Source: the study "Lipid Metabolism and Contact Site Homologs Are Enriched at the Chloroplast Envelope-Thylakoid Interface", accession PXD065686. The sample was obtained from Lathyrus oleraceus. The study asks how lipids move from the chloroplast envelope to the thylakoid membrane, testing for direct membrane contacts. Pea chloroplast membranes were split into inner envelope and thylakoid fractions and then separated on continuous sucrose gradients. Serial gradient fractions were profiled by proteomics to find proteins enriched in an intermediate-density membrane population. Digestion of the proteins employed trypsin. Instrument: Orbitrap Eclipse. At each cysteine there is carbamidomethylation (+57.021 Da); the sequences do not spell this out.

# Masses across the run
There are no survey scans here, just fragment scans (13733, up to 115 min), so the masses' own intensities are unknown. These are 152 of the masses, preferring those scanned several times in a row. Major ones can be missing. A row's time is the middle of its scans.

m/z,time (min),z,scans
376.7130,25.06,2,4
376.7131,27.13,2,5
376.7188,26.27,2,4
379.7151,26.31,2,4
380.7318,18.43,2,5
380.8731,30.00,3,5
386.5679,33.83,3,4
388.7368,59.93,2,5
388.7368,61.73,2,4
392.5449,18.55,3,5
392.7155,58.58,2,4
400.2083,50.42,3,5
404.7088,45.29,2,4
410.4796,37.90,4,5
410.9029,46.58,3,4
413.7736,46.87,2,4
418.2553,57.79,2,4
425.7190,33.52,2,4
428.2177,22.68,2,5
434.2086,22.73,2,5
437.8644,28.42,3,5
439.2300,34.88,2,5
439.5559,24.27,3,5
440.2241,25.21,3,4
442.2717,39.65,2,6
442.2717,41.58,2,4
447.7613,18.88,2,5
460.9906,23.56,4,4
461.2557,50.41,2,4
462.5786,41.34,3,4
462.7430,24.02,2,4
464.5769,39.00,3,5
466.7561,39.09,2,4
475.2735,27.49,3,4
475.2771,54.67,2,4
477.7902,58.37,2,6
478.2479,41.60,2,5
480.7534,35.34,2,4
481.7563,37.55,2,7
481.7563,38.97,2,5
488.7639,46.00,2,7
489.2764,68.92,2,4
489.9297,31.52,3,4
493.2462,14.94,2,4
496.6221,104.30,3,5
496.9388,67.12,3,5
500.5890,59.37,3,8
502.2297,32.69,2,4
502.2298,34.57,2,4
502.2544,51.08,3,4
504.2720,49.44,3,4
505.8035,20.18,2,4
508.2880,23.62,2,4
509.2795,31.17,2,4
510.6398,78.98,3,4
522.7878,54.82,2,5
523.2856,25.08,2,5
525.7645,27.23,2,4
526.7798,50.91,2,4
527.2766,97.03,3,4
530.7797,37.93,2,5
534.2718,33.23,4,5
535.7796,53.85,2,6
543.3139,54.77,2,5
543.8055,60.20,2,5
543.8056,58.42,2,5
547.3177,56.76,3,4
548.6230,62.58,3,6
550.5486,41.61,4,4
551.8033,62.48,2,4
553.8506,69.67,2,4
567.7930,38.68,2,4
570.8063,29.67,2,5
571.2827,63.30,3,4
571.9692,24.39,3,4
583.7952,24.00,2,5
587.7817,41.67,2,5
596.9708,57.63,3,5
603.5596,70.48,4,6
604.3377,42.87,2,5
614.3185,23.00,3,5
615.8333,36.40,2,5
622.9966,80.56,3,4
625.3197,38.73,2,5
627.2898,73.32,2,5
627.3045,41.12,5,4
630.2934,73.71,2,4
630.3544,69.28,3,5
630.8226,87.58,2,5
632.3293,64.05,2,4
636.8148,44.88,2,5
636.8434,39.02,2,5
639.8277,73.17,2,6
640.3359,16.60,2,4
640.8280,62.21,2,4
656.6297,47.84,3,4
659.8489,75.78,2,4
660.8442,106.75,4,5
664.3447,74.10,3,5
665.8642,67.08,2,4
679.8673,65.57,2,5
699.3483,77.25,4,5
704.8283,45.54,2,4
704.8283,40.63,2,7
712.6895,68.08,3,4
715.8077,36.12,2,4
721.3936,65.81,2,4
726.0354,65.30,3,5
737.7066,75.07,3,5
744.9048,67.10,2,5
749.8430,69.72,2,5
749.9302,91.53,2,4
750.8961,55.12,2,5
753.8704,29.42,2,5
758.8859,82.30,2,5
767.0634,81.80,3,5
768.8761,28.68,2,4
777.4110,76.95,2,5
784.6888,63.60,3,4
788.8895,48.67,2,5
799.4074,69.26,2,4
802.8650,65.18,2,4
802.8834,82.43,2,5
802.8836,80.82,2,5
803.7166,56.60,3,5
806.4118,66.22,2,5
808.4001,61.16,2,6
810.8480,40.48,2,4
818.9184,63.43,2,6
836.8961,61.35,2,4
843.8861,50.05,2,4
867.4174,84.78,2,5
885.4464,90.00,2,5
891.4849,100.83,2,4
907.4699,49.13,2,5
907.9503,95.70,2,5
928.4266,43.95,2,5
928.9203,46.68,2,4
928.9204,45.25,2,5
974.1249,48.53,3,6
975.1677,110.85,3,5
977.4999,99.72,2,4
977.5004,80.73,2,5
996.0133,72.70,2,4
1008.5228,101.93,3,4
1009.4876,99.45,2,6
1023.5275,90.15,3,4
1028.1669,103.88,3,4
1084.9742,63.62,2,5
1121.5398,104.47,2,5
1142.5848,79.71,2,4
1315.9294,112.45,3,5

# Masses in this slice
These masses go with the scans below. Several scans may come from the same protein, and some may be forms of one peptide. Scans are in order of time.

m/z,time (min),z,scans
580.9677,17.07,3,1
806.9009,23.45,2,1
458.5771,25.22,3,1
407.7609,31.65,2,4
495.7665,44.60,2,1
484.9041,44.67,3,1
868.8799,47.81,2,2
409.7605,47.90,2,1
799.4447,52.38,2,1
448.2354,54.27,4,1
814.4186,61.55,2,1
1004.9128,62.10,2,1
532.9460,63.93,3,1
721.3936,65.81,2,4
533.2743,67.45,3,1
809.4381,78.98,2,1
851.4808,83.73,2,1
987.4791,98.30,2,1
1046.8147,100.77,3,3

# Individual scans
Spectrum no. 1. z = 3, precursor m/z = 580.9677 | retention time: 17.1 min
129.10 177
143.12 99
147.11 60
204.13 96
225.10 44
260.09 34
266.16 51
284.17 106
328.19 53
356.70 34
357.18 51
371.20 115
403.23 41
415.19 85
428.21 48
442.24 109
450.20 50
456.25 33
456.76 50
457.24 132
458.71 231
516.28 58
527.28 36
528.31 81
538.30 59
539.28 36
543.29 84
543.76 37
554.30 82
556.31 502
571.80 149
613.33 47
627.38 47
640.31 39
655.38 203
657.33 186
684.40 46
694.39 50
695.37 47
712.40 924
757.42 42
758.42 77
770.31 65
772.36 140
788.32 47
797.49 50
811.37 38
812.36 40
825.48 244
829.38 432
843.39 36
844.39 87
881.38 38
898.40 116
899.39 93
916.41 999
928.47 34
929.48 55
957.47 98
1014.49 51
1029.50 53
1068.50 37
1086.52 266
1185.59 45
Rank 1: KAGAEVVGISGDNTASHK, probability 99%
From: Peroxiredoxin Q, chloroplastic (KIW84_040684, A0A9D5AKE0)
Fragment annotation:
129.10 177 y1-H2O
143.12 99 ?
147.11 60 y1
204.13 96 ?
225.10 44 int. SH
260.09 34 int. SGD
266.16 51 y2-H2O
284.17 106 y2
328.19 53 ?
356.70 34 b8^2+
357.18 51 int. GAEV
371.20 115 y3
403.23 41 ?
415.19 85 y8^2+
428.21 48 ?
442.24 109 y4
450.20 50 y9-NH3^2+
456.25 33 ?
456.76 50 b10^2+
457.24 132 b5
458.71 231 y9^2+
516.28 58 ?
527.28 36 ?
528.31 81 a6
538.30 59 b6-H2O
539.28 36 b6-NH3
543.29 84 y5
543.76 37 y11^2+
554.30 82 ?
556.31 502 b6
571.80 149 ?
613.33 47 ?
627.38 47 a7
640.31 39 y6-NH3
655.38 203 b7
657.33 186 y6
684.40 46 a8
694.39 50 b8-H2O
695.37 47 b8-NH3
712.40 924 b8
757.42 42 ?
758.42 77 ?
770.31 65 ?
772.36 140 y7
788.32 47 ?
797.49 50 a9
811.37 38 y8-H2O
812.36 40 y8-NH3
825.48 244 b9
829.38 432 y8
843.39 36 ?
844.39 87 ?
881.38 38 ?
898.40 116 y9-H2O
899.39 93 y9-NH3
916.41 999 y9
928.47 34 ?
929.48 55 ?
957.47 98 ?
1014.49 51 ?
1029.50 53 y10
1068.50 37 y11-H2O
1086.52 266 y11
1185.59 45 y12

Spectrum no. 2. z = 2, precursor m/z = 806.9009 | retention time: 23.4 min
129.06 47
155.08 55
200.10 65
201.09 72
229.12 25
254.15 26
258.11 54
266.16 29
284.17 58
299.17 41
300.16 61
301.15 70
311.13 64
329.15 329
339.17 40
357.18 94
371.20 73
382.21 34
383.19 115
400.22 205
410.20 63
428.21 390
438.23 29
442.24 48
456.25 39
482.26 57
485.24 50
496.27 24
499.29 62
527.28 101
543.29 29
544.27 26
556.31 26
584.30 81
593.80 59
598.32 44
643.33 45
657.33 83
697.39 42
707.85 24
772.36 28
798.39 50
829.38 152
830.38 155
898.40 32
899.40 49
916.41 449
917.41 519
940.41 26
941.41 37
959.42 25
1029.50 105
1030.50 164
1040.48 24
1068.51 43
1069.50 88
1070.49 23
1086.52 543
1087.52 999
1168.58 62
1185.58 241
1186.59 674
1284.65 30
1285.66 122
Relative to scan 1, this peptide measures about 128.09 Da lighter. Shared peaks include scan 1's y5, y6, y7, y8, y9, y10, y11 and y12. Moved by the same mass: that scan's b5 to 329.15 (b4 here), b6 to 428.21 (b5 here), b7 to 527.28 (b6 here), b8 to 584.30 (b7 here), b9 to 697.39 (b8 here).
Rank 1: AGAEVVGISGDNTASHK, probability 99%
From: Peroxiredoxin Q, chloroplastic (KIW84_040684, A0A9D5AKE0)
Fragment annotation:
129.06 47 b2
155.08 55 ?
200.10 65 b3
201.09 72 int. AE
229.12 25 int. EV
254.15 26 ?
258.11 54 int. GAE
266.16 29 y2-H2O
284.17 58 y2
299.17 41 ?
300.16 61 int. AEV
301.15 70 a4
311.13 64 b4-H2O
329.15 329 b4
339.17 40 ?
357.18 94 int. GAEV
371.20 73 y3
382.21 34 ?
383.19 115 ?
400.22 205 a5
410.20 63 b5-H2O
428.21 390 b5
438.23 29 ?
442.24 48 y4
456.25 39 ?
482.26 57 ?
485.24 50 ?
496.27 24 ?
499.29 62 a6
527.28 101 b6
543.29 29 y5
544.27 26 ?
556.31 26 a7
584.30 81 b7
593.80 59 ?
598.32 44 ?
643.33 45 ?
657.33 83 y6
697.39 42 b8
707.85 24 ?
772.36 28 y7
798.39 50 p-NH3^2+
829.38 152 y8
830.38 155 y8 13C
898.40 32 y9-H2O
899.40 49 ?
916.41 449 y9
917.41 519 y9 13C
940.41 26 ?
941.41 37 ?
959.42 25 ?
1029.50 105 y10
1030.50 164 ?
1040.48 24 ?
1068.51 43 y11-H2O
1069.50 88 ?
1070.49 23 ?
1086.52 543 y11
1087.52 999 ?
1168.58 62 ?
1185.58 241 y12
1186.59 674 ?
1284.65 30 y13
1285.66 122 ?

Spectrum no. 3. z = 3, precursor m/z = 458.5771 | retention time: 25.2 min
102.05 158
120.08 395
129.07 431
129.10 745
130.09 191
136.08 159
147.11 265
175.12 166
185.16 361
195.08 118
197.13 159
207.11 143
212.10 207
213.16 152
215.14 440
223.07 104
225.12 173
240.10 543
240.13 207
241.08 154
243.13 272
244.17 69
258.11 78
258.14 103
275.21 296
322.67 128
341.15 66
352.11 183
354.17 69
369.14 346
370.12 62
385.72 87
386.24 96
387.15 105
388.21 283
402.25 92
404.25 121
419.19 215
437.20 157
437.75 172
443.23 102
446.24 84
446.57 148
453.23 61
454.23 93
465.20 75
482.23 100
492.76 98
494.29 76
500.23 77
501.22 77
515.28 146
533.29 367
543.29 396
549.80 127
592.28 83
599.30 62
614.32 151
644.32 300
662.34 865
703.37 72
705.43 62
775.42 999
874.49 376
Rank 1: EQEIVLEEEKK, probability 99%
From: Tocopherol O-methyltransferase (KIW84_060660, A0A9D4W3I7)
Fragment annotation:
102.05 158 a1
120.08 395 ?
129.07 431 ?
129.10 745 y1-H2O
130.09 191 y1-NH3
136.08 159 ?
147.11 265 y1
175.12 166 ?
185.16 361 int. IV-CO
195.08 118 ?
197.13 159 ?
207.11 143 ?
212.10 207 ?
213.16 152 int. IV
215.14 440 int. EI-CO
223.07 104 ?
225.12 173 int. EI-H2O
240.10 543 b2-H2O
240.13 207 ?
241.08 154 b2-NH3
243.13 272 int. EI
244.17 69 ?
258.11 78 b2
258.14 103 y4-H2O^2+
275.21 296 y2
322.67 128 y5-H2O^2+
341.15 66 ?
352.11 183 ?
354.17 69 ?
369.14 346 b3-H2O
370.12 62 b3-NH3
385.72 87 ?
386.24 96 y3-H2O
387.15 105 b3
388.21 283 y6^2+
402.25 92 ?
404.25 121 y3
419.19 215 ?
437.20 157 ?
437.75 172 y7^2+
443.23 102 ?
446.24 84 ?
446.57 148 ?
453.23 61 ?
454.23 93 ?
465.20 75 ?
482.23 100 b4-H2O
492.76 98 ?
494.29 76 y8^2+
500.23 77 b4
501.22 77 int. LEEE
515.28 146 y4-H2O
533.29 367 y4
543.29 396 ?
549.80 127 y9-H2O^2+
592.28 83 ?
599.30 62 b5
614.32 151 y10-NH3^2+
644.32 300 y5-H2O
662.34 865 y5
703.37 72 ?
705.43 62 ?
775.42 999 y6
874.49 376 y7

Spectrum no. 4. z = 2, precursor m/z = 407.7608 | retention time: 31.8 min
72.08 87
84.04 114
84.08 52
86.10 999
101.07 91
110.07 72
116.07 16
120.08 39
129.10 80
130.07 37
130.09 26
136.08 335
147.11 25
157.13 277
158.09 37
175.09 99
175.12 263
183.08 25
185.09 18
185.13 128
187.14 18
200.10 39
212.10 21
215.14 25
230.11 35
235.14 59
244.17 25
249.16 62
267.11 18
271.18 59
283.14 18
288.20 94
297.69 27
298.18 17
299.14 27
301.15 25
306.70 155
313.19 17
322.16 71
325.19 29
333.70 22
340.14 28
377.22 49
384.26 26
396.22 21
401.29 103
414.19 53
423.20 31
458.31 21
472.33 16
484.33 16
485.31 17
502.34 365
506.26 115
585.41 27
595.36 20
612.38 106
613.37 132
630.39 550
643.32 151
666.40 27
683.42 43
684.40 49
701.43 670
Rank 1: IAQTLLR, probability 99%
From: NAD(P)-binding domain-containing protein (KIW84_075688, A0A9D4ZZT6)
Fragment annotation:
72.08 87 ?
84.04 114 imm(Q-NH3)
84.08 52 ?
86.10 999 imm(L/I)
101.07 91 imm(Q)
110.07 72 ?
116.07 16 ?
120.08 39 ?
129.10 80 ?
130.07 37 ?
130.09 26 ?
136.08 335 ?
147.11 25 ?
157.13 277 a2
158.09 37 y1-NH3
175.09 99 ?
175.12 263 y1
183.08 25 ?
185.09 18 ?
185.13 128 b2
187.14 18 int. TL-CO
200.10 39 int. AQ
212.10 21 int. QT-H2O
215.14 25 int. TL
230.11 35 int. QT
235.14 59 ?
244.17 25 ?
249.16 62 ?
267.11 18 ?
271.18 59 y2-NH3
283.14 18 int. AQT-H2O
288.20 94 y2
297.69 27 ?
298.18 17 ?
299.14 27 ?
301.15 25 int. AQT
306.70 155 y5-H2O^2+
313.19 17 b3
322.16 71 ?
325.19 29 ?
333.70 22 ?
340.14 28 ?
377.22 49 ?
384.26 26 y3-NH3
396.22 21 b4-H2O
401.29 103 y3
414.19 53 ?
423.20 31 ?
458.31 21 ?
472.33 16 ?
484.33 16 y4-H2O
485.31 17 y4-NH3
502.34 365 y4
506.26 115 ?
585.41 27 ?
595.36 20 ?
612.38 106 y5-H2O
613.37 132 y5-NH3
630.39 550 y5
643.32 151 ?
666.40 27 ?
683.42 43 y6-H2O
684.40 49 y6-NH3
701.43 670 y6

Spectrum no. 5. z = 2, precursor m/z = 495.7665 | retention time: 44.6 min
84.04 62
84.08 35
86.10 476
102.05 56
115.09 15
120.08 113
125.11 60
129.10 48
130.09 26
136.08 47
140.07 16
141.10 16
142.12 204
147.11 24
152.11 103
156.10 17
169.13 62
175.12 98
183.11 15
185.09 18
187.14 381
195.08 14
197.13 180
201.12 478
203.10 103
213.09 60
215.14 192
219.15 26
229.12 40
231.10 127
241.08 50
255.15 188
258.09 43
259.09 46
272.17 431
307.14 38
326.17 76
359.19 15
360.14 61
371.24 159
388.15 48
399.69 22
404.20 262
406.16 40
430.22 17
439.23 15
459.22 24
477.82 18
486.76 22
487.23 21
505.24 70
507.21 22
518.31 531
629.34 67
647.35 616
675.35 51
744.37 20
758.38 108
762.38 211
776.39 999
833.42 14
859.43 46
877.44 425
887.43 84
Rank 1: LTEEFVPR, probability 99%
From: G domain-containing protein (KIW84_061688, A0A9D5A791)
Fragment annotation:
84.04 62 imm(E-H2O)
84.08 35 ?
86.10 476 imm(L/I)
102.05 56 imm(E)
115.09 15 ?
120.08 113 imm(F)
125.11 60 ?
129.10 48 ?
130.09 26 ?
136.08 47 ?
140.07 16 ?
141.10 16 ?
142.12 204 ?
147.11 24 ?
152.11 103 ?
156.10 17 ?
169.13 62 ?
175.12 98 y1
183.11 15 ?
185.09 18 ?
187.14 381 a2
195.08 14 ?
197.13 180 b2-H2O
201.12 478 ?
203.10 103 int. TE-CO
213.09 60 int. TE-H2O
215.14 192 b2
219.15 26 ?
229.12 40 ?
231.10 127 int. TE
241.08 50 int. EE-H2O
255.15 188 y2-NH3
258.09 43 ?
259.09 46 int. EE
272.17 431 y2
307.14 38 ?
326.17 76 b3-H2O
359.19 15 ?
360.14 61 int. TEE
371.24 159 y3
388.15 48 int. EEF-H2O
399.69 22 ?
404.20 262 ?
406.16 40 int. EEF
430.22 17 y7-H2O^2+
439.23 15 y7^2+
459.22 24 ?
477.82 18 ?
486.76 22 p-H2O^2+
487.23 21 ?
505.24 70 ?
507.21 22 int. TEEF
518.31 531 y4
629.34 67 y5-H2O
647.35 616 y5
675.35 51 ?
744.37 20 ?
758.38 108 y6-H2O
762.38 211 ?
776.39 999 y6
833.42 14 ?
859.43 46 y7-H2O
877.44 425 y7
887.43 84 ?

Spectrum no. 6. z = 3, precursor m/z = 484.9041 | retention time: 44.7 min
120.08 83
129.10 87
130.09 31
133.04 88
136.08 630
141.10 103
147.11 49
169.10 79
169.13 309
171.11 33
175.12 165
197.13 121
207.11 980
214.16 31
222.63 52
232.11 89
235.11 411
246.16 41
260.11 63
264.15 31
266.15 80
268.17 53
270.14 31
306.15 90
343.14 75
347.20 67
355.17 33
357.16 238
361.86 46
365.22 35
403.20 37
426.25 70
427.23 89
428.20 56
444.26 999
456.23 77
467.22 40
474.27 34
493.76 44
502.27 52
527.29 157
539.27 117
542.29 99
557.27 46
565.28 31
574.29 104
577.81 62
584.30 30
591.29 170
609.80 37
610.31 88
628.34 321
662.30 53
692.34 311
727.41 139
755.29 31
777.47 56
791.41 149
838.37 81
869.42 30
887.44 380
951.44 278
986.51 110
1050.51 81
Rank 1: AYAPVCVTM(+15.99)PTAR, probability 99%
From: Photosystem II 5 kDa protein, chloroplastic (KIW84_074848, A0A9D4VSA9)
Fragment annotation:
120.08 83 ?
129.10 87 ?
130.09 31 ?
133.04 88 imm(C(cam))
136.08 630 imm(Y)
141.10 103 int. AP-CO
147.11 49 ?
169.10 79 int. AP
169.13 309 int. PV-CO
171.11 33 ?
175.12 165 y1
197.13 121 int. PV
207.11 980 a2
214.16 31 ?
222.63 52 y4^2+
232.11 89 int. VC-CO
235.11 411 b2
246.16 41 y2
260.11 63 int. VC
264.15 31 ?
266.15 80 ?
268.17 53 int. APV
270.14 31 ?
306.15 90 b3
343.14 75 ?
347.20 67 y3
355.17 33 ?
357.16 238 int. PVC
361.86 46 ?
365.22 35 ?
403.20 37 b4
426.25 70 y4-H2O
427.23 89 y4-NH3
428.20 56 int. APVC
444.26 999 y4
456.23 77 int. PVCV
467.22 40 y8-H2O^2+
474.27 34 a5
493.76 44 ?
502.27 52 b5
527.29 157 y5-CH4SO
539.27 117 ?
542.29 99 y10-CH4SO^2+
557.27 46 int. PVCVT
565.28 31 y10-H2O^2+
574.29 104 y10^2+
577.81 62 y11-CH4SO^2+
584.30 30 ?
591.29 170 y5
609.80 37 y11^2+
610.31 88 ?
628.34 321 y6-CH4SO
662.30 53 b6
692.34 311 y6
727.41 139 y7-CH4SO
755.29 31 ?
777.47 56 ?
791.41 149 y7
838.37 81 ?
869.42 30 ?
887.44 380 y8-CH4SO
951.44 278 y8
986.51 110 y9-CH4SO
1050.51 81 y9

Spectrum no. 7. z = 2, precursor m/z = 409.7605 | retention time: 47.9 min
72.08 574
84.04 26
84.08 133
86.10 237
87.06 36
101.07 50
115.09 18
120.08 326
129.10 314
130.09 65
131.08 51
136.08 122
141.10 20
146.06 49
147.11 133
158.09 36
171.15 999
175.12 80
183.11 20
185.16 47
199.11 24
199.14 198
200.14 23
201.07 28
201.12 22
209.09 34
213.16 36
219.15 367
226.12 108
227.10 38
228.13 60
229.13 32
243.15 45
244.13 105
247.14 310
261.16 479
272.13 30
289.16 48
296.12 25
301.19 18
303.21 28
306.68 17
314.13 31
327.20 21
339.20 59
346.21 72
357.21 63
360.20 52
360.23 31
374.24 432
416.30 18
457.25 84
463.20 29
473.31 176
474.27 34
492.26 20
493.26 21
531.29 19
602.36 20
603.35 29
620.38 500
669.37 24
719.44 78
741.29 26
Rank 1: VVFVLNK, probability 99%
From: G domain-containing protein (KIW84_061688, A0A9D5A791)
Fragment annotation:
72.08 574 imm(V)
84.04 26 ?
84.08 133 imm(K-NH3)
86.10 237 imm(L/I)
87.06 36 imm(N)
101.07 50 ?
115.09 18 ?
120.08 326 imm(F)
129.10 314 y1-H2O
130.09 65 y1-NH3
131.08 51 ?
136.08 122 ?
141.10 20 ?
146.06 49 ?
147.11 133 y1
158.09 36 ?
171.15 999 a2
175.12 80 ?
183.11 20 ?
185.16 47 int. VL-CO
199.11 24 ?
199.14 198 b2
200.14 23 int. LN-CO
201.07 28 ?
201.12 22 ?
209.09 34 ?
213.16 36 int. VL
219.15 367 int. VF-CO
226.12 108 ?
227.10 38 ?
228.13 60 int. LN
229.13 32 ?
243.15 45 y2-H2O
244.13 105 y2-NH3
247.14 310 int. VF
261.16 479 y2
272.13 30 ?
289.16 48 ?
296.12 25 ?
301.19 18 ?
303.21 28 ?
306.68 17 ?
314.13 31 ?
327.20 21 int. VLN
339.20 59 ?
346.21 72 b3
357.21 63 y3-NH3
360.20 52 ?
360.23 31 ?
374.24 432 y3
416.30 18 ?
457.25 84 ?
463.20 29 ?
473.31 176 y4
474.27 34 int. FVLN
492.26 20 ?
493.26 21 ?
531.29 19 ?
602.36 20 ?
603.35 29 y5-NH3
620.38 500 y5
669.37 24 ?
719.44 78 y6
741.29 26 ?

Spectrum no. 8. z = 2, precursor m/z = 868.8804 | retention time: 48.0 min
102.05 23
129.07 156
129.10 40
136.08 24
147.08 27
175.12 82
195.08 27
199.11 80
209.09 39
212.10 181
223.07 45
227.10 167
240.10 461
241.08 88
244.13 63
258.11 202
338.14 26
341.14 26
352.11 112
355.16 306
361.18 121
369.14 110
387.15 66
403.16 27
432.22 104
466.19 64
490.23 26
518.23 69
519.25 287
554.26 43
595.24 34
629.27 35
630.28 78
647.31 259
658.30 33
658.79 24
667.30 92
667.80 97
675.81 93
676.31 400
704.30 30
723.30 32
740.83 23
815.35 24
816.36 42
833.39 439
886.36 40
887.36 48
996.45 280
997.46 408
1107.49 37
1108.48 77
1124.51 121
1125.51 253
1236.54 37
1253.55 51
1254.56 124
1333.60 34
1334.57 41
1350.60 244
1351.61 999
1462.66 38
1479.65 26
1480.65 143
Rank 1: EQEPEQYWQSAGER, probability 99%
From: Transmembrane protein (KIW84_020051, A0A9D5B7C0)
Fragment annotation:
102.05 23 a1
129.07 156 int. AG
129.10 40 ?
136.08 24 imm(Y)
147.08 27 ?
175.12 82 y1
195.08 27 ?
199.11 80 int. EP-CO
209.09 39 int. EP-H2O
212.10 181 ?
223.07 45 ?
227.10 167 int. EP
240.10 461 b2-H2O
241.08 88 b2-NH3
244.13 63 ?
258.11 202 b2
338.14 26 ?
341.14 26 ?
352.11 112 ?
355.16 306 int. QEP
361.18 121 y3
369.14 110 b3-H2O
387.15 66 b3
403.16 27 ?
432.22 104 y4
466.19 64 b4-H2O
490.23 26 ?
518.23 69 int. PEQY
519.25 287 y5
554.26 43 ?
595.24 34 b5-H2O
629.27 35 ?
630.28 78 y6-NH3
647.31 259 y6
658.30 33 ?
658.79 24 ?
667.30 92 y11-NH3^2+
667.80 97 y11-NH3^2+ 13C
675.81 93 y11^2+
676.31 400 ?
704.30 30 int. PEQYW
723.30 32 ?
740.83 23 ?
815.35 24 ?
816.36 42 y7-NH3
833.39 439 y7
886.36 40 b7-H2O
887.36 48 ?
996.45 280 y8
997.46 408 ?
1107.49 37 y9-NH3
1108.48 77 ?
1124.51 121 y9
1125.51 253 ?
1236.54 37 ?
1253.55 51 y10
1254.56 124 ?
1333.60 34 ?
1334.57 41 ?
1350.60 244 y11
1351.61 999 ?
1462.66 38 ?
1479.65 26 y12
1480.65 143 ?

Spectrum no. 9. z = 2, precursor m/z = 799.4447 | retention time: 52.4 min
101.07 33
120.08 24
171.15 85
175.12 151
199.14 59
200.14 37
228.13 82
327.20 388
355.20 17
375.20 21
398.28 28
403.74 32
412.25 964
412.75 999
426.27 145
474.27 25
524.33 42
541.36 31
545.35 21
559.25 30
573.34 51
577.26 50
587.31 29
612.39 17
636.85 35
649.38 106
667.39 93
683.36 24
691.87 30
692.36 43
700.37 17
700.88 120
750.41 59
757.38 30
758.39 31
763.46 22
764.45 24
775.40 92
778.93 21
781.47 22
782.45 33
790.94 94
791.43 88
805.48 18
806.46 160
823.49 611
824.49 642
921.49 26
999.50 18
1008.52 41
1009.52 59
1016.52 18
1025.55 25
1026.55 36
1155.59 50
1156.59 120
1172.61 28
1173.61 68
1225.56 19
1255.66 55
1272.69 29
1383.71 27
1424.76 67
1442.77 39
Rank 1: VVQVFSDPNAPLRR, probability 99%
From: NAD(P)-binding domain-containing protein (KIW84_075688, A0A9D4ZZT6)
Fragment annotation:
101.07 33 imm(Q)
120.08 24 imm(F)
171.15 85 a2
175.12 151 y1
199.14 59 b2
200.14 37 int. VQ-CO
228.13 82 int. VQ
327.20 388 b3
355.20 17 ?
375.20 21 int. QVF
398.28 28 a4
403.74 32 y7-NH3^2+
412.25 964 y7^2+
412.75 999 y7^2+ 13C
426.27 145 b4
474.27 25 int. VQVF
524.33 42 y4-NH3
541.36 31 y4
545.35 21 a5
559.25 30 ?
573.34 51 b5
577.26 50 ?
587.31 29 ?
612.39 17 y5
636.85 35 ?
649.38 106 int. PNAPLR
667.39 93 ?
683.36 24 ?
691.87 30 y12-NH3^2+
692.36 43 y12-NH3^2+ 13C
700.37 17 y12^2+
700.88 120 ?
750.41 59 ?
757.38 30 b7-H2O
758.39 31 ?
763.46 22 ?
764.45 24 ?
775.40 92 b7
778.93 21 ?
781.47 22 ?
782.45 33 ?
790.94 94 p-NH3^2+
791.43 88 ?
805.48 18 ?
806.46 160 y7-NH3
823.49 611 y7
824.49 642 y7 13C
921.49 26 y8-NH3
999.50 18 ?
1008.52 41 y9-NH3
1009.52 59 ?
1016.52 18 ?
1025.55 25 y9
1026.55 36 ?
1155.59 50 y10-NH3
1156.59 120 ?
1172.61 28 y10
1173.61 68 ?
1225.56 19 ?
1255.66 55 ?
1272.69 29 ?
1383.71 27 ?
1424.76 67 ?
1442.77 39 ?

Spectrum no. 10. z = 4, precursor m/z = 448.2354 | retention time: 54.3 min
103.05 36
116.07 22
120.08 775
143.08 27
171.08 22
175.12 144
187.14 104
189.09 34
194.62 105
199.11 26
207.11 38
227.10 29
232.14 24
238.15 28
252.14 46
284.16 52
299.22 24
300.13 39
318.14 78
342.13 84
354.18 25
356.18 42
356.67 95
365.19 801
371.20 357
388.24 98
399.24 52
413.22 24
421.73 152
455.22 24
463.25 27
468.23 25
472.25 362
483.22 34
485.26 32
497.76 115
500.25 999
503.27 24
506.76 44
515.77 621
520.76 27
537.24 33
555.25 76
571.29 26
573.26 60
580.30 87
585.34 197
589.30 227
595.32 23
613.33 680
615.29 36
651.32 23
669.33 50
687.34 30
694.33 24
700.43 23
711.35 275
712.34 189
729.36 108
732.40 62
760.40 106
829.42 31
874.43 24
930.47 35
Rank 1: RVDELFSTIPEDGRR, probability 99%
From: NAD(P)-binding domain-containing protein (KIW84_075688, A0A9D4ZZT6)
Fragment annotation:
103.05 36 ?
116.07 22 ?
120.08 775 b2-NH3^2+
143.08 27 ?
171.08 22 int. ST-H2O
175.12 144 y1
187.14 104 ?
189.09 34 int. ST
194.62 105 y3^2+
199.11 26 int. PE-CO
207.11 38 ?
227.10 29 int. PE
232.14 24 ?
238.15 28 ?
252.14 46 y4^2+
284.16 52 ?
299.22 24 ?
300.13 39 ?
318.14 78 ?
342.13 84 int. PED
354.18 25 b3-NH3
356.18 42 y6-H2O^2+
356.67 95 y6-NH3^2+
365.19 801 y6^2+
371.20 357 b3
388.24 98 y3
399.24 52 ?
413.22 24 y7-NH3^2+
421.73 152 y7^2+
455.22 24 ?
463.25 27 y8-H2O^2+
468.23 25 ?
472.25 362 y8^2+
483.22 34 b4-NH3
485.26 32 y4-H2O
497.76 115 ?
500.25 999 b4
503.27 24 y4
506.76 44 y9-H2O^2+
515.77 621 y9^2+
520.76 27 ?
537.24 33 ?
555.25 76 int. PEDGR
571.29 26 b10-NH3^2+
573.26 60 ?
580.30 87 y10-H2O^2+
585.34 197 a5
589.30 227 y10^2+
595.32 23 b5-H2O
613.33 680 b5
615.29 36 y5-NH3
651.32 23 ?
669.33 50 ?
687.34 30 ?
694.33 24 ?
700.43 23 ?
711.35 275 y6-H2O
712.34 189 y6-NH3
729.36 108 y6
732.40 62 a6
760.40 106 b6
829.42 31 b7-H2O
874.43 24 ?
930.47 35 b8-H2O

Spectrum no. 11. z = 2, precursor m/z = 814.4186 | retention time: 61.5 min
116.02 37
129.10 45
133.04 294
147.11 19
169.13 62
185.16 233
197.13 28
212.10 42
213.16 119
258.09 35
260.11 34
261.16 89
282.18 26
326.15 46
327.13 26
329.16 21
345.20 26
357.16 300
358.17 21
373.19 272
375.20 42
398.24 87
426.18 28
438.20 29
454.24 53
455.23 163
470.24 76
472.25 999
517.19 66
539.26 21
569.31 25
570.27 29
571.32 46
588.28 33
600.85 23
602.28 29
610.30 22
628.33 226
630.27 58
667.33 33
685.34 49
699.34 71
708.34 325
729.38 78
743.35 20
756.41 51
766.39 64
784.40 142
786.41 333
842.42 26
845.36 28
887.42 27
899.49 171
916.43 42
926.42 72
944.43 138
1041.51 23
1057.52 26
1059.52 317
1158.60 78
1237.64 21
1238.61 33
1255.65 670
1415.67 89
Rank 1: LVCPVCLGTGVPNNK, probability 99%
From: Proteasome subunit alpha type-2 (KIW84_066451, A0A9D5ADU8)
Fragment annotation:
116.02 37 ?
129.10 45 y1-H2O
133.04 294 imm(C(cam))
147.11 19 y1
169.13 62 int. PV-CO
185.16 233 a2
197.13 28 int. PV
212.10 42 int. PN
213.16 119 b2
258.09 35 int. CP
260.11 34 int. VC
261.16 89 y2
282.18 26 ?
326.15 46 int. PNN
327.13 26 ?
329.16 21 ?
345.20 26 a3
357.16 300 int. VCP
358.17 21 y3-NH3
373.19 272 b3
375.20 42 y3
398.24 87 ?
426.18 28 ?
438.20 29 ?
454.24 53 y4-H2O
455.23 163 y4-NH3
470.24 76 b4
472.25 999 y4
517.19 66 int. CPVC
539.26 21 ?
569.31 25 b5
570.27 29 ?
571.32 46 y5
588.28 33 ?
600.85 23 ?
602.28 29 ?
610.30 22 ?
628.33 226 ?
630.27 58 ?
667.33 33 ?
685.34 49 ?
699.34 71 y13-H2O^2+
708.34 325 y13^2+
729.38 78 ?
743.35 20 ?
756.41 51 ?
766.39 64 ?
784.40 142 ?
786.41 333 y8
842.42 26 b7
845.36 28 ?
887.42 27 ?
899.49 171 y9
916.43 42 ?
926.42 72 ?
944.43 138 ?
1041.51 23 y10-H2O
1057.52 26 b10
1059.52 317 y10
1158.60 78 y11
1237.64 21 y12-H2O
1238.61 33 y12-NH3
1255.65 670 y12
1415.67 89 y13

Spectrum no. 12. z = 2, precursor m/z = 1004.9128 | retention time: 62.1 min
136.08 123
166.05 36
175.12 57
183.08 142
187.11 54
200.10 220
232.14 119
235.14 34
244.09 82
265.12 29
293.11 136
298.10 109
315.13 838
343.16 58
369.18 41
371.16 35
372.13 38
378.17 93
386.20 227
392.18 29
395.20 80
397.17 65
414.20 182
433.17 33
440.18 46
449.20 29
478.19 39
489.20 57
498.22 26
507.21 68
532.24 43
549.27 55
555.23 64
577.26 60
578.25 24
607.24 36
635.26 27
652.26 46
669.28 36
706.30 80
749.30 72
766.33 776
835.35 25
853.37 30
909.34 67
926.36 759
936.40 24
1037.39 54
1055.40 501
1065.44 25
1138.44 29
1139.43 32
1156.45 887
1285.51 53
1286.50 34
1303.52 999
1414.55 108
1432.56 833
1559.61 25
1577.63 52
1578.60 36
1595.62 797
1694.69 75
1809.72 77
Rank 1: AQDVYEFTECPNCYGR, probability 99%
From: Proteasome subunit alpha type-2 (KIW84_066451, A0A9D5ADU8)
Fragment annotation:
136.08 123 imm(Y)
166.05 36 ?
175.12 57 y1
183.08 142 b2-NH3
187.11 54 ?
200.10 220 b2
232.14 119 y2
235.14 34 ?
244.09 82 int. QD
265.12 29 int. YE-CO
293.11 136 int. YE
298.10 109 b3-NH3
315.13 838 b3
343.16 58 int. QDV
369.18 41 ?
371.16 35 ?
372.13 38 int. CPN
378.17 93 int. DVY
386.20 227 a4
392.18 29 int. VYE
395.20 80 y3
397.17 65 b4-NH3
414.20 182 b4
433.17 33 ?
440.18 46 int. YEF
449.20 29 ?
478.19 39 ?
489.20 57 ?
498.22 26 ?
507.21 68 int. DVYE
532.24 43 ?
549.27 55 a5
555.23 64 y4
577.26 60 b5
578.25 24 ?
607.24 36 ?
635.26 27 ?
652.26 46 ?
669.28 36 y5
706.30 80 b6
749.30 72 y6-NH3
766.33 776 y6
835.35 25 ?
853.37 30 b7
909.34 67 y7-NH3
926.36 759 y7
936.40 24 b8-H2O
1037.39 54 y8-H2O
1055.40 501 y8
1065.44 25 ?
1138.44 29 y9-H2O
1139.43 32 y9-NH3
1156.45 887 y9
1285.51 53 y10-H2O
1286.50 34 y10-NH3
1303.52 999 y10
1414.55 108 y11-H2O
1432.56 833 y11
1559.61 25 ?
1577.63 52 y12-H2O
1578.60 36 y12-NH3
1595.62 797 y12
1694.69 75 y13
1809.72 77 y14

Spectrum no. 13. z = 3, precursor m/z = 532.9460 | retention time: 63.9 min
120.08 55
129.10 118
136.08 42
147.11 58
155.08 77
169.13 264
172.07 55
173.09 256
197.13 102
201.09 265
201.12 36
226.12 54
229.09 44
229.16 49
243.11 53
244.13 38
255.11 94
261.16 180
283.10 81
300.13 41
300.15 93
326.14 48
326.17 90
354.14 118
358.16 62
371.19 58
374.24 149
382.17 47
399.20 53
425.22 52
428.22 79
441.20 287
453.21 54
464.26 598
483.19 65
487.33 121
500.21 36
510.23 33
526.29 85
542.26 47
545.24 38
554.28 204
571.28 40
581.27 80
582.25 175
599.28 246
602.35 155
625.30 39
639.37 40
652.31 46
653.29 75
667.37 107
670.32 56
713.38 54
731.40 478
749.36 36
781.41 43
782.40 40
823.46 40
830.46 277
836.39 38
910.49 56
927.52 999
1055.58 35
Rank 1: AEVAGNGAPVEDILNK, probability 99%
From: NAD(P)-binding domain-containing protein (KIW84_075688, A0A9D4ZZT6)
Fragment annotation:
120.08 55 ?
129.10 118 y1-H2O
136.08 42 ?
147.11 58 y1
155.08 77 ?
169.13 264 int. PV-CO
172.07 55 int. GN
173.09 256 a2
197.13 102 int. PV
201.09 265 b2
201.12 36 ?
226.12 54 int. GAP
229.09 44 int. GNG
229.16 49 ?
243.11 53 int. AGN
244.13 38 y2-NH3
255.11 94 ?
261.16 180 y2
283.10 81 ?
300.13 41 int. AGNG
300.15 93 b3
326.14 48 ?
326.17 90 int. PVE
354.14 118 ?
358.16 62 int. EDI
371.19 58 b4
374.24 149 y3
382.17 47 ?
399.20 53 ?
425.22 52 ?
428.22 79 b5
441.20 287 int. PVED
453.21 54 ?
464.26 598 y8^2+
483.19 65 ?
487.33 121 y4
500.21 36 ?
510.23 33 ?
526.29 85 ?
542.26 47 b6
545.24 38 ?
554.28 204 int. PVEDI
571.28 40 ?
581.27 80 b7-H2O
582.25 175 b7-NH3
599.28 246 b7
602.35 155 y5
625.30 39 ?
639.37 40 ?
652.31 46 b8-H2O
653.29 75 b8-NH3
667.37 107 int. PVEDIL
670.32 56 b8
713.38 54 y6-H2O
731.40 478 y6
749.36 36 b9-H2O
781.41 43 ?
782.40 40 ?
823.46 40 ?
830.46 277 y7
836.39 38 ?
910.49 56 y8-NH3
927.52 999 y8
1055.58 35 y10

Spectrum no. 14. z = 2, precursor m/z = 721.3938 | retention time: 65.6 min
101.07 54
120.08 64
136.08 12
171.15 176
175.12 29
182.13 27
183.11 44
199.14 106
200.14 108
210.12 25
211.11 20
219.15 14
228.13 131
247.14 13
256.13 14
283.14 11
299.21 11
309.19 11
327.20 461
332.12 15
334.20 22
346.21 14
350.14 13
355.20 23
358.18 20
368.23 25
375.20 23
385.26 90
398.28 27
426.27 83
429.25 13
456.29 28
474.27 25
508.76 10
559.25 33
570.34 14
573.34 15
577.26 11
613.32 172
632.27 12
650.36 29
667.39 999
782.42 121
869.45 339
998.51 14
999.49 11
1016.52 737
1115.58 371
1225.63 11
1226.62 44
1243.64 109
Compared with scan 9, the neutral mass is about 156.10 Da lighter. Recurring here: that scan's b2, b3, b4, b5 and y1. Moved by the same mass, divided by the ion's charge: scan 9's y4 to 385.26 (y3 here), y5 to 456.29 (y4 here), y7 to 667.39 (y6 here), y7^2+ to 334.20 (y6^2+ here), y9 to 869.45 (y8 here).
Rank 1: VVQVFSDPNAPLR, probability 99%
From: NAD(P)-binding domain-containing protein (KIW84_075688, A0A9D4ZZT6)
Fragment annotation:
101.07 54 imm(Q)
120.08 64 imm(F)
136.08 12 ?
171.15 176 a2
175.12 29 y1
182.13 27 ?
183.11 44 ?
199.14 106 b2
200.14 108 int. VQ-CO
210.12 25 ?
211.11 20 ?
219.15 14 int. VF-CO
228.13 131 int. VQ
247.14 13 int. VF
256.13 14 ?
283.14 11 int. PNA
299.21 11 a3
309.19 11 b3-H2O
327.20 461 b3
332.12 15 int. FSD-H2O
334.20 22 y6^2+
346.21 14 ?
350.14 13 int. FSD
355.20 23 ?
358.18 20 ?
368.23 25 y3-NH3
375.20 23 int. QVF
385.26 90 y3
398.28 27 a4
426.27 83 b4
429.25 13 ?
456.29 28 y4
474.27 25 int. VQVF
508.76 10 y9^2+
559.25 33 ?
570.34 14 y5
573.34 15 b5
577.26 11 ?
613.32 172 y11-H2O^2+
632.27 12 ?
650.36 29 y6-NH3
667.39 999 y6
782.42 121 y7
869.45 339 y8
998.51 14 y9-H2O
999.49 11 y9-NH3
1016.52 737 y9
1115.58 371 y10
1225.63 11 y11-H2O
1226.62 44 y11-NH3
1243.64 109 y11

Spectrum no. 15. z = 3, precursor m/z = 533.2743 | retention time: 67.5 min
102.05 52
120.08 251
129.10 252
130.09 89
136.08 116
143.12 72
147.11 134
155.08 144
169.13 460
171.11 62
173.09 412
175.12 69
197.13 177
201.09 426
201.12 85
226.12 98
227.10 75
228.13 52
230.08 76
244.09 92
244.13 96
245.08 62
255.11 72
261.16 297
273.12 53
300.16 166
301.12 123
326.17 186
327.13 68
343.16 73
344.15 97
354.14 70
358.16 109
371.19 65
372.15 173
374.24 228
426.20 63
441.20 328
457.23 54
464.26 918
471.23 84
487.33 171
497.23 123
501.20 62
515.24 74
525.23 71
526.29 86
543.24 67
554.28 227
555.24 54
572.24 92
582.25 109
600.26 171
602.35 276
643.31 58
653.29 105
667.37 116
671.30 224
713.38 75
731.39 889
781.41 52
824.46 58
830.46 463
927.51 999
Compared with scan 13, the neutral mass is about 0.98 Da heavier. The peaks in common include that scan's y2, y3, y4, y5, y6, y7, y8 and y8^2+. Shifted by that mass: that scan's b6 to 543.24, b7 to 600.26, b8 to 671.30.
Rank 1: AEVAGN(+0.98)GAPVEDILNK, probability 95%
From: NAD(P)-binding domain-containing protein (KIW84_075688, A0A9D4ZZT6)
Fragment annotation:
102.05 52 imm(E)
120.08 251 ?
129.10 252 y1-H2O
130.09 89 y1-NH3
136.08 116 ?
143.12 72 int. VA-CO
147.11 134 y1
155.08 144 ?
169.13 460 int. PV-CO
171.11 62 int. VA
173.09 412 a2
175.12 69 ?
197.13 177 int. PV
201.09 426 b2
201.12 85 ?
226.12 98 int. GAP
227.10 75 ?
228.13 52 int. LN
230.08 76 int. GN(+0.98)G
244.09 92 int. AGN(+0.98)
244.13 96 y2-NH3
245.08 62 int. ED
255.11 72 ?
261.16 297 y2
273.12 53 ?
300.16 166 b3
301.12 123 int. AGN(+0.98)G
326.17 186 int. PVE
327.13 68 ?
343.16 73 int. VAGN(+0.98)
344.15 97 ?
354.14 70 ?
358.16 109 int. EDI
371.19 65 b4
372.15 173 ?
374.24 228 y3
426.20 63 ?
441.20 328 int. PVED
457.23 54 ?
464.26 918 y8^2+
471.23 84 ?
487.33 171 y4
497.23 123 ?
501.20 62 ?
515.24 74 ?
525.23 71 b6-H2O
526.29 86 ?
543.24 67 b6
554.28 227 int. PVEDI
555.24 54 ?
572.24 92 ?
582.25 109 b7-H2O
600.26 171 b7
602.35 276 y5
643.31 58 a8
653.29 105 b8-H2O
667.37 116 int. PVEDIL
671.30 224 b8
713.38 75 y6-H2O
731.39 889 y6
781.41 52 ?
824.46 58 ?
830.46 463 y7
927.51 999 y8

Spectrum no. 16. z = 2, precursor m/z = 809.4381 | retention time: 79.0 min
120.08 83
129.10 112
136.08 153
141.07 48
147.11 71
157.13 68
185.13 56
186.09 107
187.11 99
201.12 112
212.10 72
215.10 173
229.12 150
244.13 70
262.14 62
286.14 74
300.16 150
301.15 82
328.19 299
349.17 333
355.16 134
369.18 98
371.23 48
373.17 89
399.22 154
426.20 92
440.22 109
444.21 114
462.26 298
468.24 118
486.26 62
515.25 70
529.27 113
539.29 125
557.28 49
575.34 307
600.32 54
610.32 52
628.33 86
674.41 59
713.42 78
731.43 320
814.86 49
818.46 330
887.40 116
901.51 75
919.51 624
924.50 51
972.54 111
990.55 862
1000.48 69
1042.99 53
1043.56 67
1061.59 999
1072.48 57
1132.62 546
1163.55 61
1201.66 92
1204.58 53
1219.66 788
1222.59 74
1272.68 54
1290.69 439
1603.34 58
Rank 1: VDIASAAATSGVLLSDK, probability 99%
From: G domain-containing protein (KIW84_061688, A0A9D5A791)
Fragment annotation:
120.08 83 ?
129.10 112 y1-H2O
136.08 153 ?
141.07 48 ?
147.11 71 y1
157.13 68 int. IA-CO
185.13 56 int. IA
186.09 107 ?
187.11 99 a2
201.12 112 int. LS
212.10 72 ?
215.10 173 b2
229.12 150 int. DI
244.13 70 y2-H2O
262.14 62 y2
286.14 74 ?
300.16 150 int. DIA
301.15 82 int. ASAA
328.19 299 b3
349.17 333 y3
355.16 134 ?
369.18 98 ?
371.23 48 a4
373.17 89 ?
399.22 154 b4
426.20 92 ?
440.22 109 ?
444.21 114 ?
462.26 298 y4
468.24 118 b5-H2O
486.26 62 b5
515.25 70 ?
529.27 113 ?
539.29 125 b6-H2O
557.28 49 ?
575.34 307 y5
600.32 54 ?
610.32 52 ?
628.33 86 b7
674.41 59 y6
713.42 78 y7-H2O
731.43 320 y7
814.86 49 ?
818.46 330 y8
887.40 116 ?
901.51 75 y9-H2O
919.51 624 y9
924.50 51 ?
972.54 111 y10-H2O
990.55 862 y10
1000.48 69 ?
1042.99 53 ?
1043.56 67 ?
1061.59 999 y11
1072.48 57 ?
1132.62 546 y12
1163.55 61 ?
1201.66 92 ?
1204.58 53 ?
1219.66 788 y13
1222.59 74 ?
1272.68 54 y14-H2O
1290.69 439 y14
1603.34 58 ?

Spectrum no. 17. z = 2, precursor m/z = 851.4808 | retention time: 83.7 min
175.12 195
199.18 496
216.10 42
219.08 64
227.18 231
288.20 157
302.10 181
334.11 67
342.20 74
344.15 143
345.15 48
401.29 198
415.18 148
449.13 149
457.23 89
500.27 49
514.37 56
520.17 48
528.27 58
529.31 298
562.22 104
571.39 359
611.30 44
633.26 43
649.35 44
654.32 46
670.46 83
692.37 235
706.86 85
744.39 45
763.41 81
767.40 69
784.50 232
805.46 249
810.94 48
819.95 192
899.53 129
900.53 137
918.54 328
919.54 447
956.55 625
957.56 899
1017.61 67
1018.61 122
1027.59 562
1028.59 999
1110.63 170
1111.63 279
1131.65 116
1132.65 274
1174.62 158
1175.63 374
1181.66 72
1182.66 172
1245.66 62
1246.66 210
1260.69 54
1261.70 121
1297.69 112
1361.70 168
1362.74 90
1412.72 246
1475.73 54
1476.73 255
Rank 1: LLNTENVILYPVSAR, probability 99%
From: G domain-containing protein (KIW84_061688, A0A9D5A791)
Fragment annotation:
175.12 195 y1
199.18 496 a2
216.10 42 ?
219.08 64 ?
227.18 231 b2
288.20 157 ?
302.10 181 ?
334.11 67 ?
342.20 74 ?
344.15 143 ?
345.15 48 ?
401.29 198 ?
415.18 148 ?
449.13 149 ?
457.23 89 ?
500.27 49 ?
514.37 56 ?
520.17 48 ?
528.27 58 ?
529.31 298 y5
562.22 104 ?
571.39 359 ?
611.30 44 ?
633.26 43 ?
649.35 44 ?
654.32 46 ?
670.46 83 ?
692.37 235 y6
706.86 85 ?
744.39 45 ?
763.41 81 ?
767.40 69 ?
784.50 232 ?
805.46 249 y7
810.94 48 ?
819.95 192 ?
899.53 129 ?
900.53 137 y8-H2O
918.54 328 y8
919.54 447 ?
956.55 625 ?
957.56 899 ?
1017.61 67 y9
1018.61 122 ?
1027.59 562 ?
1028.59 999 ?
1110.63 170 ?
1111.63 279 ?
1131.65 116 y10
1132.65 274 ?
1174.62 158 ?
1175.63 374 ?
1181.66 72 ?
1182.66 172 ?
1245.66 62 ?
1246.66 210 ?
1260.69 54 y11
1261.70 121 ?
1297.69 112 ?
1361.70 168 ?
1362.74 90 ?
1412.72 246 ?
1475.73 54 ?
1476.73 255 ?

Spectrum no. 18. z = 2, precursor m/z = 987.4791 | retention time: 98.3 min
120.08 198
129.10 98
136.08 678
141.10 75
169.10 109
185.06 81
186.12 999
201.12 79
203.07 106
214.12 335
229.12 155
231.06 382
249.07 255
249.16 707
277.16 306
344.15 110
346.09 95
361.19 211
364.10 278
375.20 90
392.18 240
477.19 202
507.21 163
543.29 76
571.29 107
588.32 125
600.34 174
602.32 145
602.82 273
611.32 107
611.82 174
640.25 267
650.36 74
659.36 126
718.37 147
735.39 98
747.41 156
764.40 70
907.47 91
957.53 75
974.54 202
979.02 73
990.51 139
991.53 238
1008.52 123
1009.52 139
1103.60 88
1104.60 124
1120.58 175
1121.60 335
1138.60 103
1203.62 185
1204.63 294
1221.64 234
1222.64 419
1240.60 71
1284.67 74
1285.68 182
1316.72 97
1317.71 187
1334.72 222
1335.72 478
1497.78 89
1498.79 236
Rank 1: NVFGGLFKQETIYIDDD, probability 99%
From: NAD(P)-binding domain-containing protein (KIW84_075688, A0A9D4ZZT6)
Fragment annotation:
120.08 198 imm(F)
129.10 98 ?
136.08 678 imm(Y)
141.10 75 ?
169.10 109 ?
185.06 81 ?
186.12 999 a2
201.12 79 int. ID-CO
203.07 106 ?
214.12 335 b2
229.12 155 int. ID
231.06 382 y2-H2O
249.07 255 y2
249.16 707 int. IY-CO
277.16 306 int. IY
344.15 110 int. IDD
346.09 95 y3-H2O
361.19 211 b3
364.10 278 y3
375.20 90 int. FGGL
392.18 240 int. YID
477.19 202 y4
507.21 163 int. YIDD
543.29 76 ?
571.29 107 b6-NH3
588.32 125 b6
600.34 174 ?
602.32 145 b11-H2O^2+
602.82 273 ?
611.32 107 b11^2+
611.82 174 ?
640.25 267 y5
650.36 74 ?
659.36 126 b12-NH3^2+
718.37 147 b7-NH3
735.39 98 b7
747.41 156 ?
764.40 70 ?
907.47 91 ?
957.53 75 ?
974.54 202 ?
979.02 73 ?
990.51 139 ?
991.53 238 ?
1008.52 123 ?
1009.52 139 ?
1103.60 88 ?
1104.60 124 ?
1120.58 175 b10
1121.60 335 ?
1138.60 103 ?
1203.62 185 b11-H2O
1204.63 294 ?
1221.64 234 b11
1222.64 419 ?
1240.60 71 ?
1284.67 74 ?
1285.68 182 ?
1316.72 97 b12-H2O
1317.71 187 b12-NH3
1334.72 222 b12
1335.72 478 ?
1497.78 89 b13
1498.79 236 ?

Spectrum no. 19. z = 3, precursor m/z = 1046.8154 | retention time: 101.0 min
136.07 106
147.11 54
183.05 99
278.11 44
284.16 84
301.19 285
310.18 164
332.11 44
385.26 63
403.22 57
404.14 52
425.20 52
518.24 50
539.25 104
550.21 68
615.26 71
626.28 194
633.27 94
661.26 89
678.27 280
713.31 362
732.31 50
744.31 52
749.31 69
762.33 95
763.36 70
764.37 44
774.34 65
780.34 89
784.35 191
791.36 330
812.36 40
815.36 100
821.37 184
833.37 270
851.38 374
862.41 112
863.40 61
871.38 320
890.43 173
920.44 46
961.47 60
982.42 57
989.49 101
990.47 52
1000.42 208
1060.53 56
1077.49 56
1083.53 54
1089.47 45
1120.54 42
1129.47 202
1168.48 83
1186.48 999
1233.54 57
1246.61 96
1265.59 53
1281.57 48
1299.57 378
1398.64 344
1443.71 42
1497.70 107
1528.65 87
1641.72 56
Rank 1: TSLTDDFAPESSYNLVVLGEESASSNDYK, probability 99%
From: NAD(P)-binding domain-containing protein (KIW84_075688, A0A9D4ZZT6)
Fragment annotation:
136.07 106 imm(Y)
147.11 54 y1
183.05 99 ?
278.11 44 int. YN
284.16 84 b3-H2O
301.19 285 ?
310.18 164 y2
332.11 44 int. TDD
385.26 63 ?
403.22 57 b4
404.14 52 int. SSND
425.20 52 y3
518.24 50 b5
539.25 104 y4
550.21 68 ?
615.26 71 b6-H2O
626.28 194 y5
633.27 94 b6
661.26 89 ?
678.27 280 int. PESSYN
713.31 362 y6
732.31 50 ?
744.31 52 ?
749.31 69 ?
762.33 95 b7-H2O
763.36 70 ?
764.37 44 ?
774.34 65 ?
780.34 89 b7
784.35 191 y7
791.36 330 ?
812.36 40 ?
815.36 100 ?
821.37 184 ?
833.37 270 b8-H2O
851.38 374 b8
862.41 112 ?
863.40 61 ?
871.38 320 y8
890.43 173 ?
920.44 46 ?
961.47 60 ?
982.42 57 y9-H2O
989.49 101 ?
990.47 52 ?
1000.42 208 y9
1060.53 56 ?
1077.49 56 ?
1083.53 54 ?
1089.47 45 ?
1120.54 42 ?
1129.47 202 y10
1168.48 83 y11-H2O
1186.48 999 y11
1233.54 57 b12-H2O
1246.61 96 ?
1265.59 53 ?
1281.57 48 y12-H2O
1299.57 378 y12
1398.64 344 y13
1443.71 42 ?
1497.70 107 y14
1528.65 87 b14
1641.72 56 b15

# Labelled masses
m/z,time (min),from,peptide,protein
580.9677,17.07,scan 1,KAGAEVVGISGDNTASHK,"Peroxiredoxin Q, chloroplastic (A0A9D5AKE0)"
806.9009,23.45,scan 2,AGAEVVGISGDNTASHK,"Peroxiredoxin Q, chloroplastic (A0A9D5AKE0)"
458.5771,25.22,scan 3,EQEIVLEEEKK,Tocopherol O-methyltransferase (A0A9D4W3I7)
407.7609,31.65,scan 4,IAQTLLR,NAD(P)-binding domain-containing protein (A0A9D4ZZT6)
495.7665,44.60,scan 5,LTEEFVPR,G domain-containing protein (A0A9D5A791)
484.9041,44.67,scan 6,AYAPVCVTM(+15.99)PTAR,"Photosystem II 5 kDa protein, chloroplastic (A0A9D4VSA9)"
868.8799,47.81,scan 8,EQEPEQYWQSAGER,Transmembrane protein (A0A9D5B7C0)
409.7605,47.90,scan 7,VVFVLNK,G domain-containing protein (A0A9D5A791)
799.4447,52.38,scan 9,VVQVFSDPNAPLRR,NAD(P)-binding domain-containing protein (A0A9D4ZZT6)
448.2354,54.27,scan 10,RVDELFSTIPEDGRR,NAD(P)-binding domain-containing protein (A0A9D4ZZT6)
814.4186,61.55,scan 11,LVCPVCLGTGVPNNK,Proteasome subunit alpha type-2 (A0A9D5ADU8)
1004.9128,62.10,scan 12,AQDVYEFTECPNCYGR,Proteasome subunit alpha type-2 (A0A9D5ADU8)
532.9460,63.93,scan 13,AEVAGNGAPVEDILNK,NAD(P)-binding domain-containing protein (A0A9D4ZZT6)
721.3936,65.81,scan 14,VVQVFSDPNAPLR,NAD(P)-binding domain-containing protein (A0A9D4ZZT6)
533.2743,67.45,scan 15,AEVAGN(+0.98)GAPVEDILNK,NAD(P)-binding domain-containing protein (A0A9D4ZZT6)
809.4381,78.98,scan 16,VDIASAAATSGVLLSDK,G domain-containing protein (A0A9D5A791)
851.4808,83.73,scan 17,LLNTENVILYPVSAR,G domain-containing protein (A0A9D5A791)
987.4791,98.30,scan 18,NVFGGLFKQETIYIDDD,NAD(P)-binding domain-containing protein (A0A9D4ZZT6)
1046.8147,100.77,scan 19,TSLTDDFAPESSYNLVVLGEESASSNDYK,NAD(P)-binding domain-containing protein (A0A9D4ZZT6)

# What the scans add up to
- Scans 1 and 2: 2 peptides of Peroxiredoxin Q, chloroplastic (KIW84_040684, A0A9D5AKE0). These scans cover residues 134-151 of its 223 residues.
- Scans 4, 9, 10, 13, 14, 15, 18 and 19: 7 peptides of NAD(P)-binding domain-containing protein (KIW84_075688, A0A9D4ZZT6). These scans cover residues 124-130, 278-306, 330-357, 392-407 and 487-503 of its 503 residues.
- Scans 5, 7, 16 and 17: 4 peptides of G domain-containing protein (KIW84_061688, A0A9D5A791). These scans cover residues 166-182, 475-482, 514-520 and 544-558 of its 940 residues.
- Scans 11 and 12: 2 peptides of Proteasome subunit alpha type-2 (KIW84_066451, A0A9D5ADU8). These scans cover residues 114-129 and 132-146 of its 170 residues.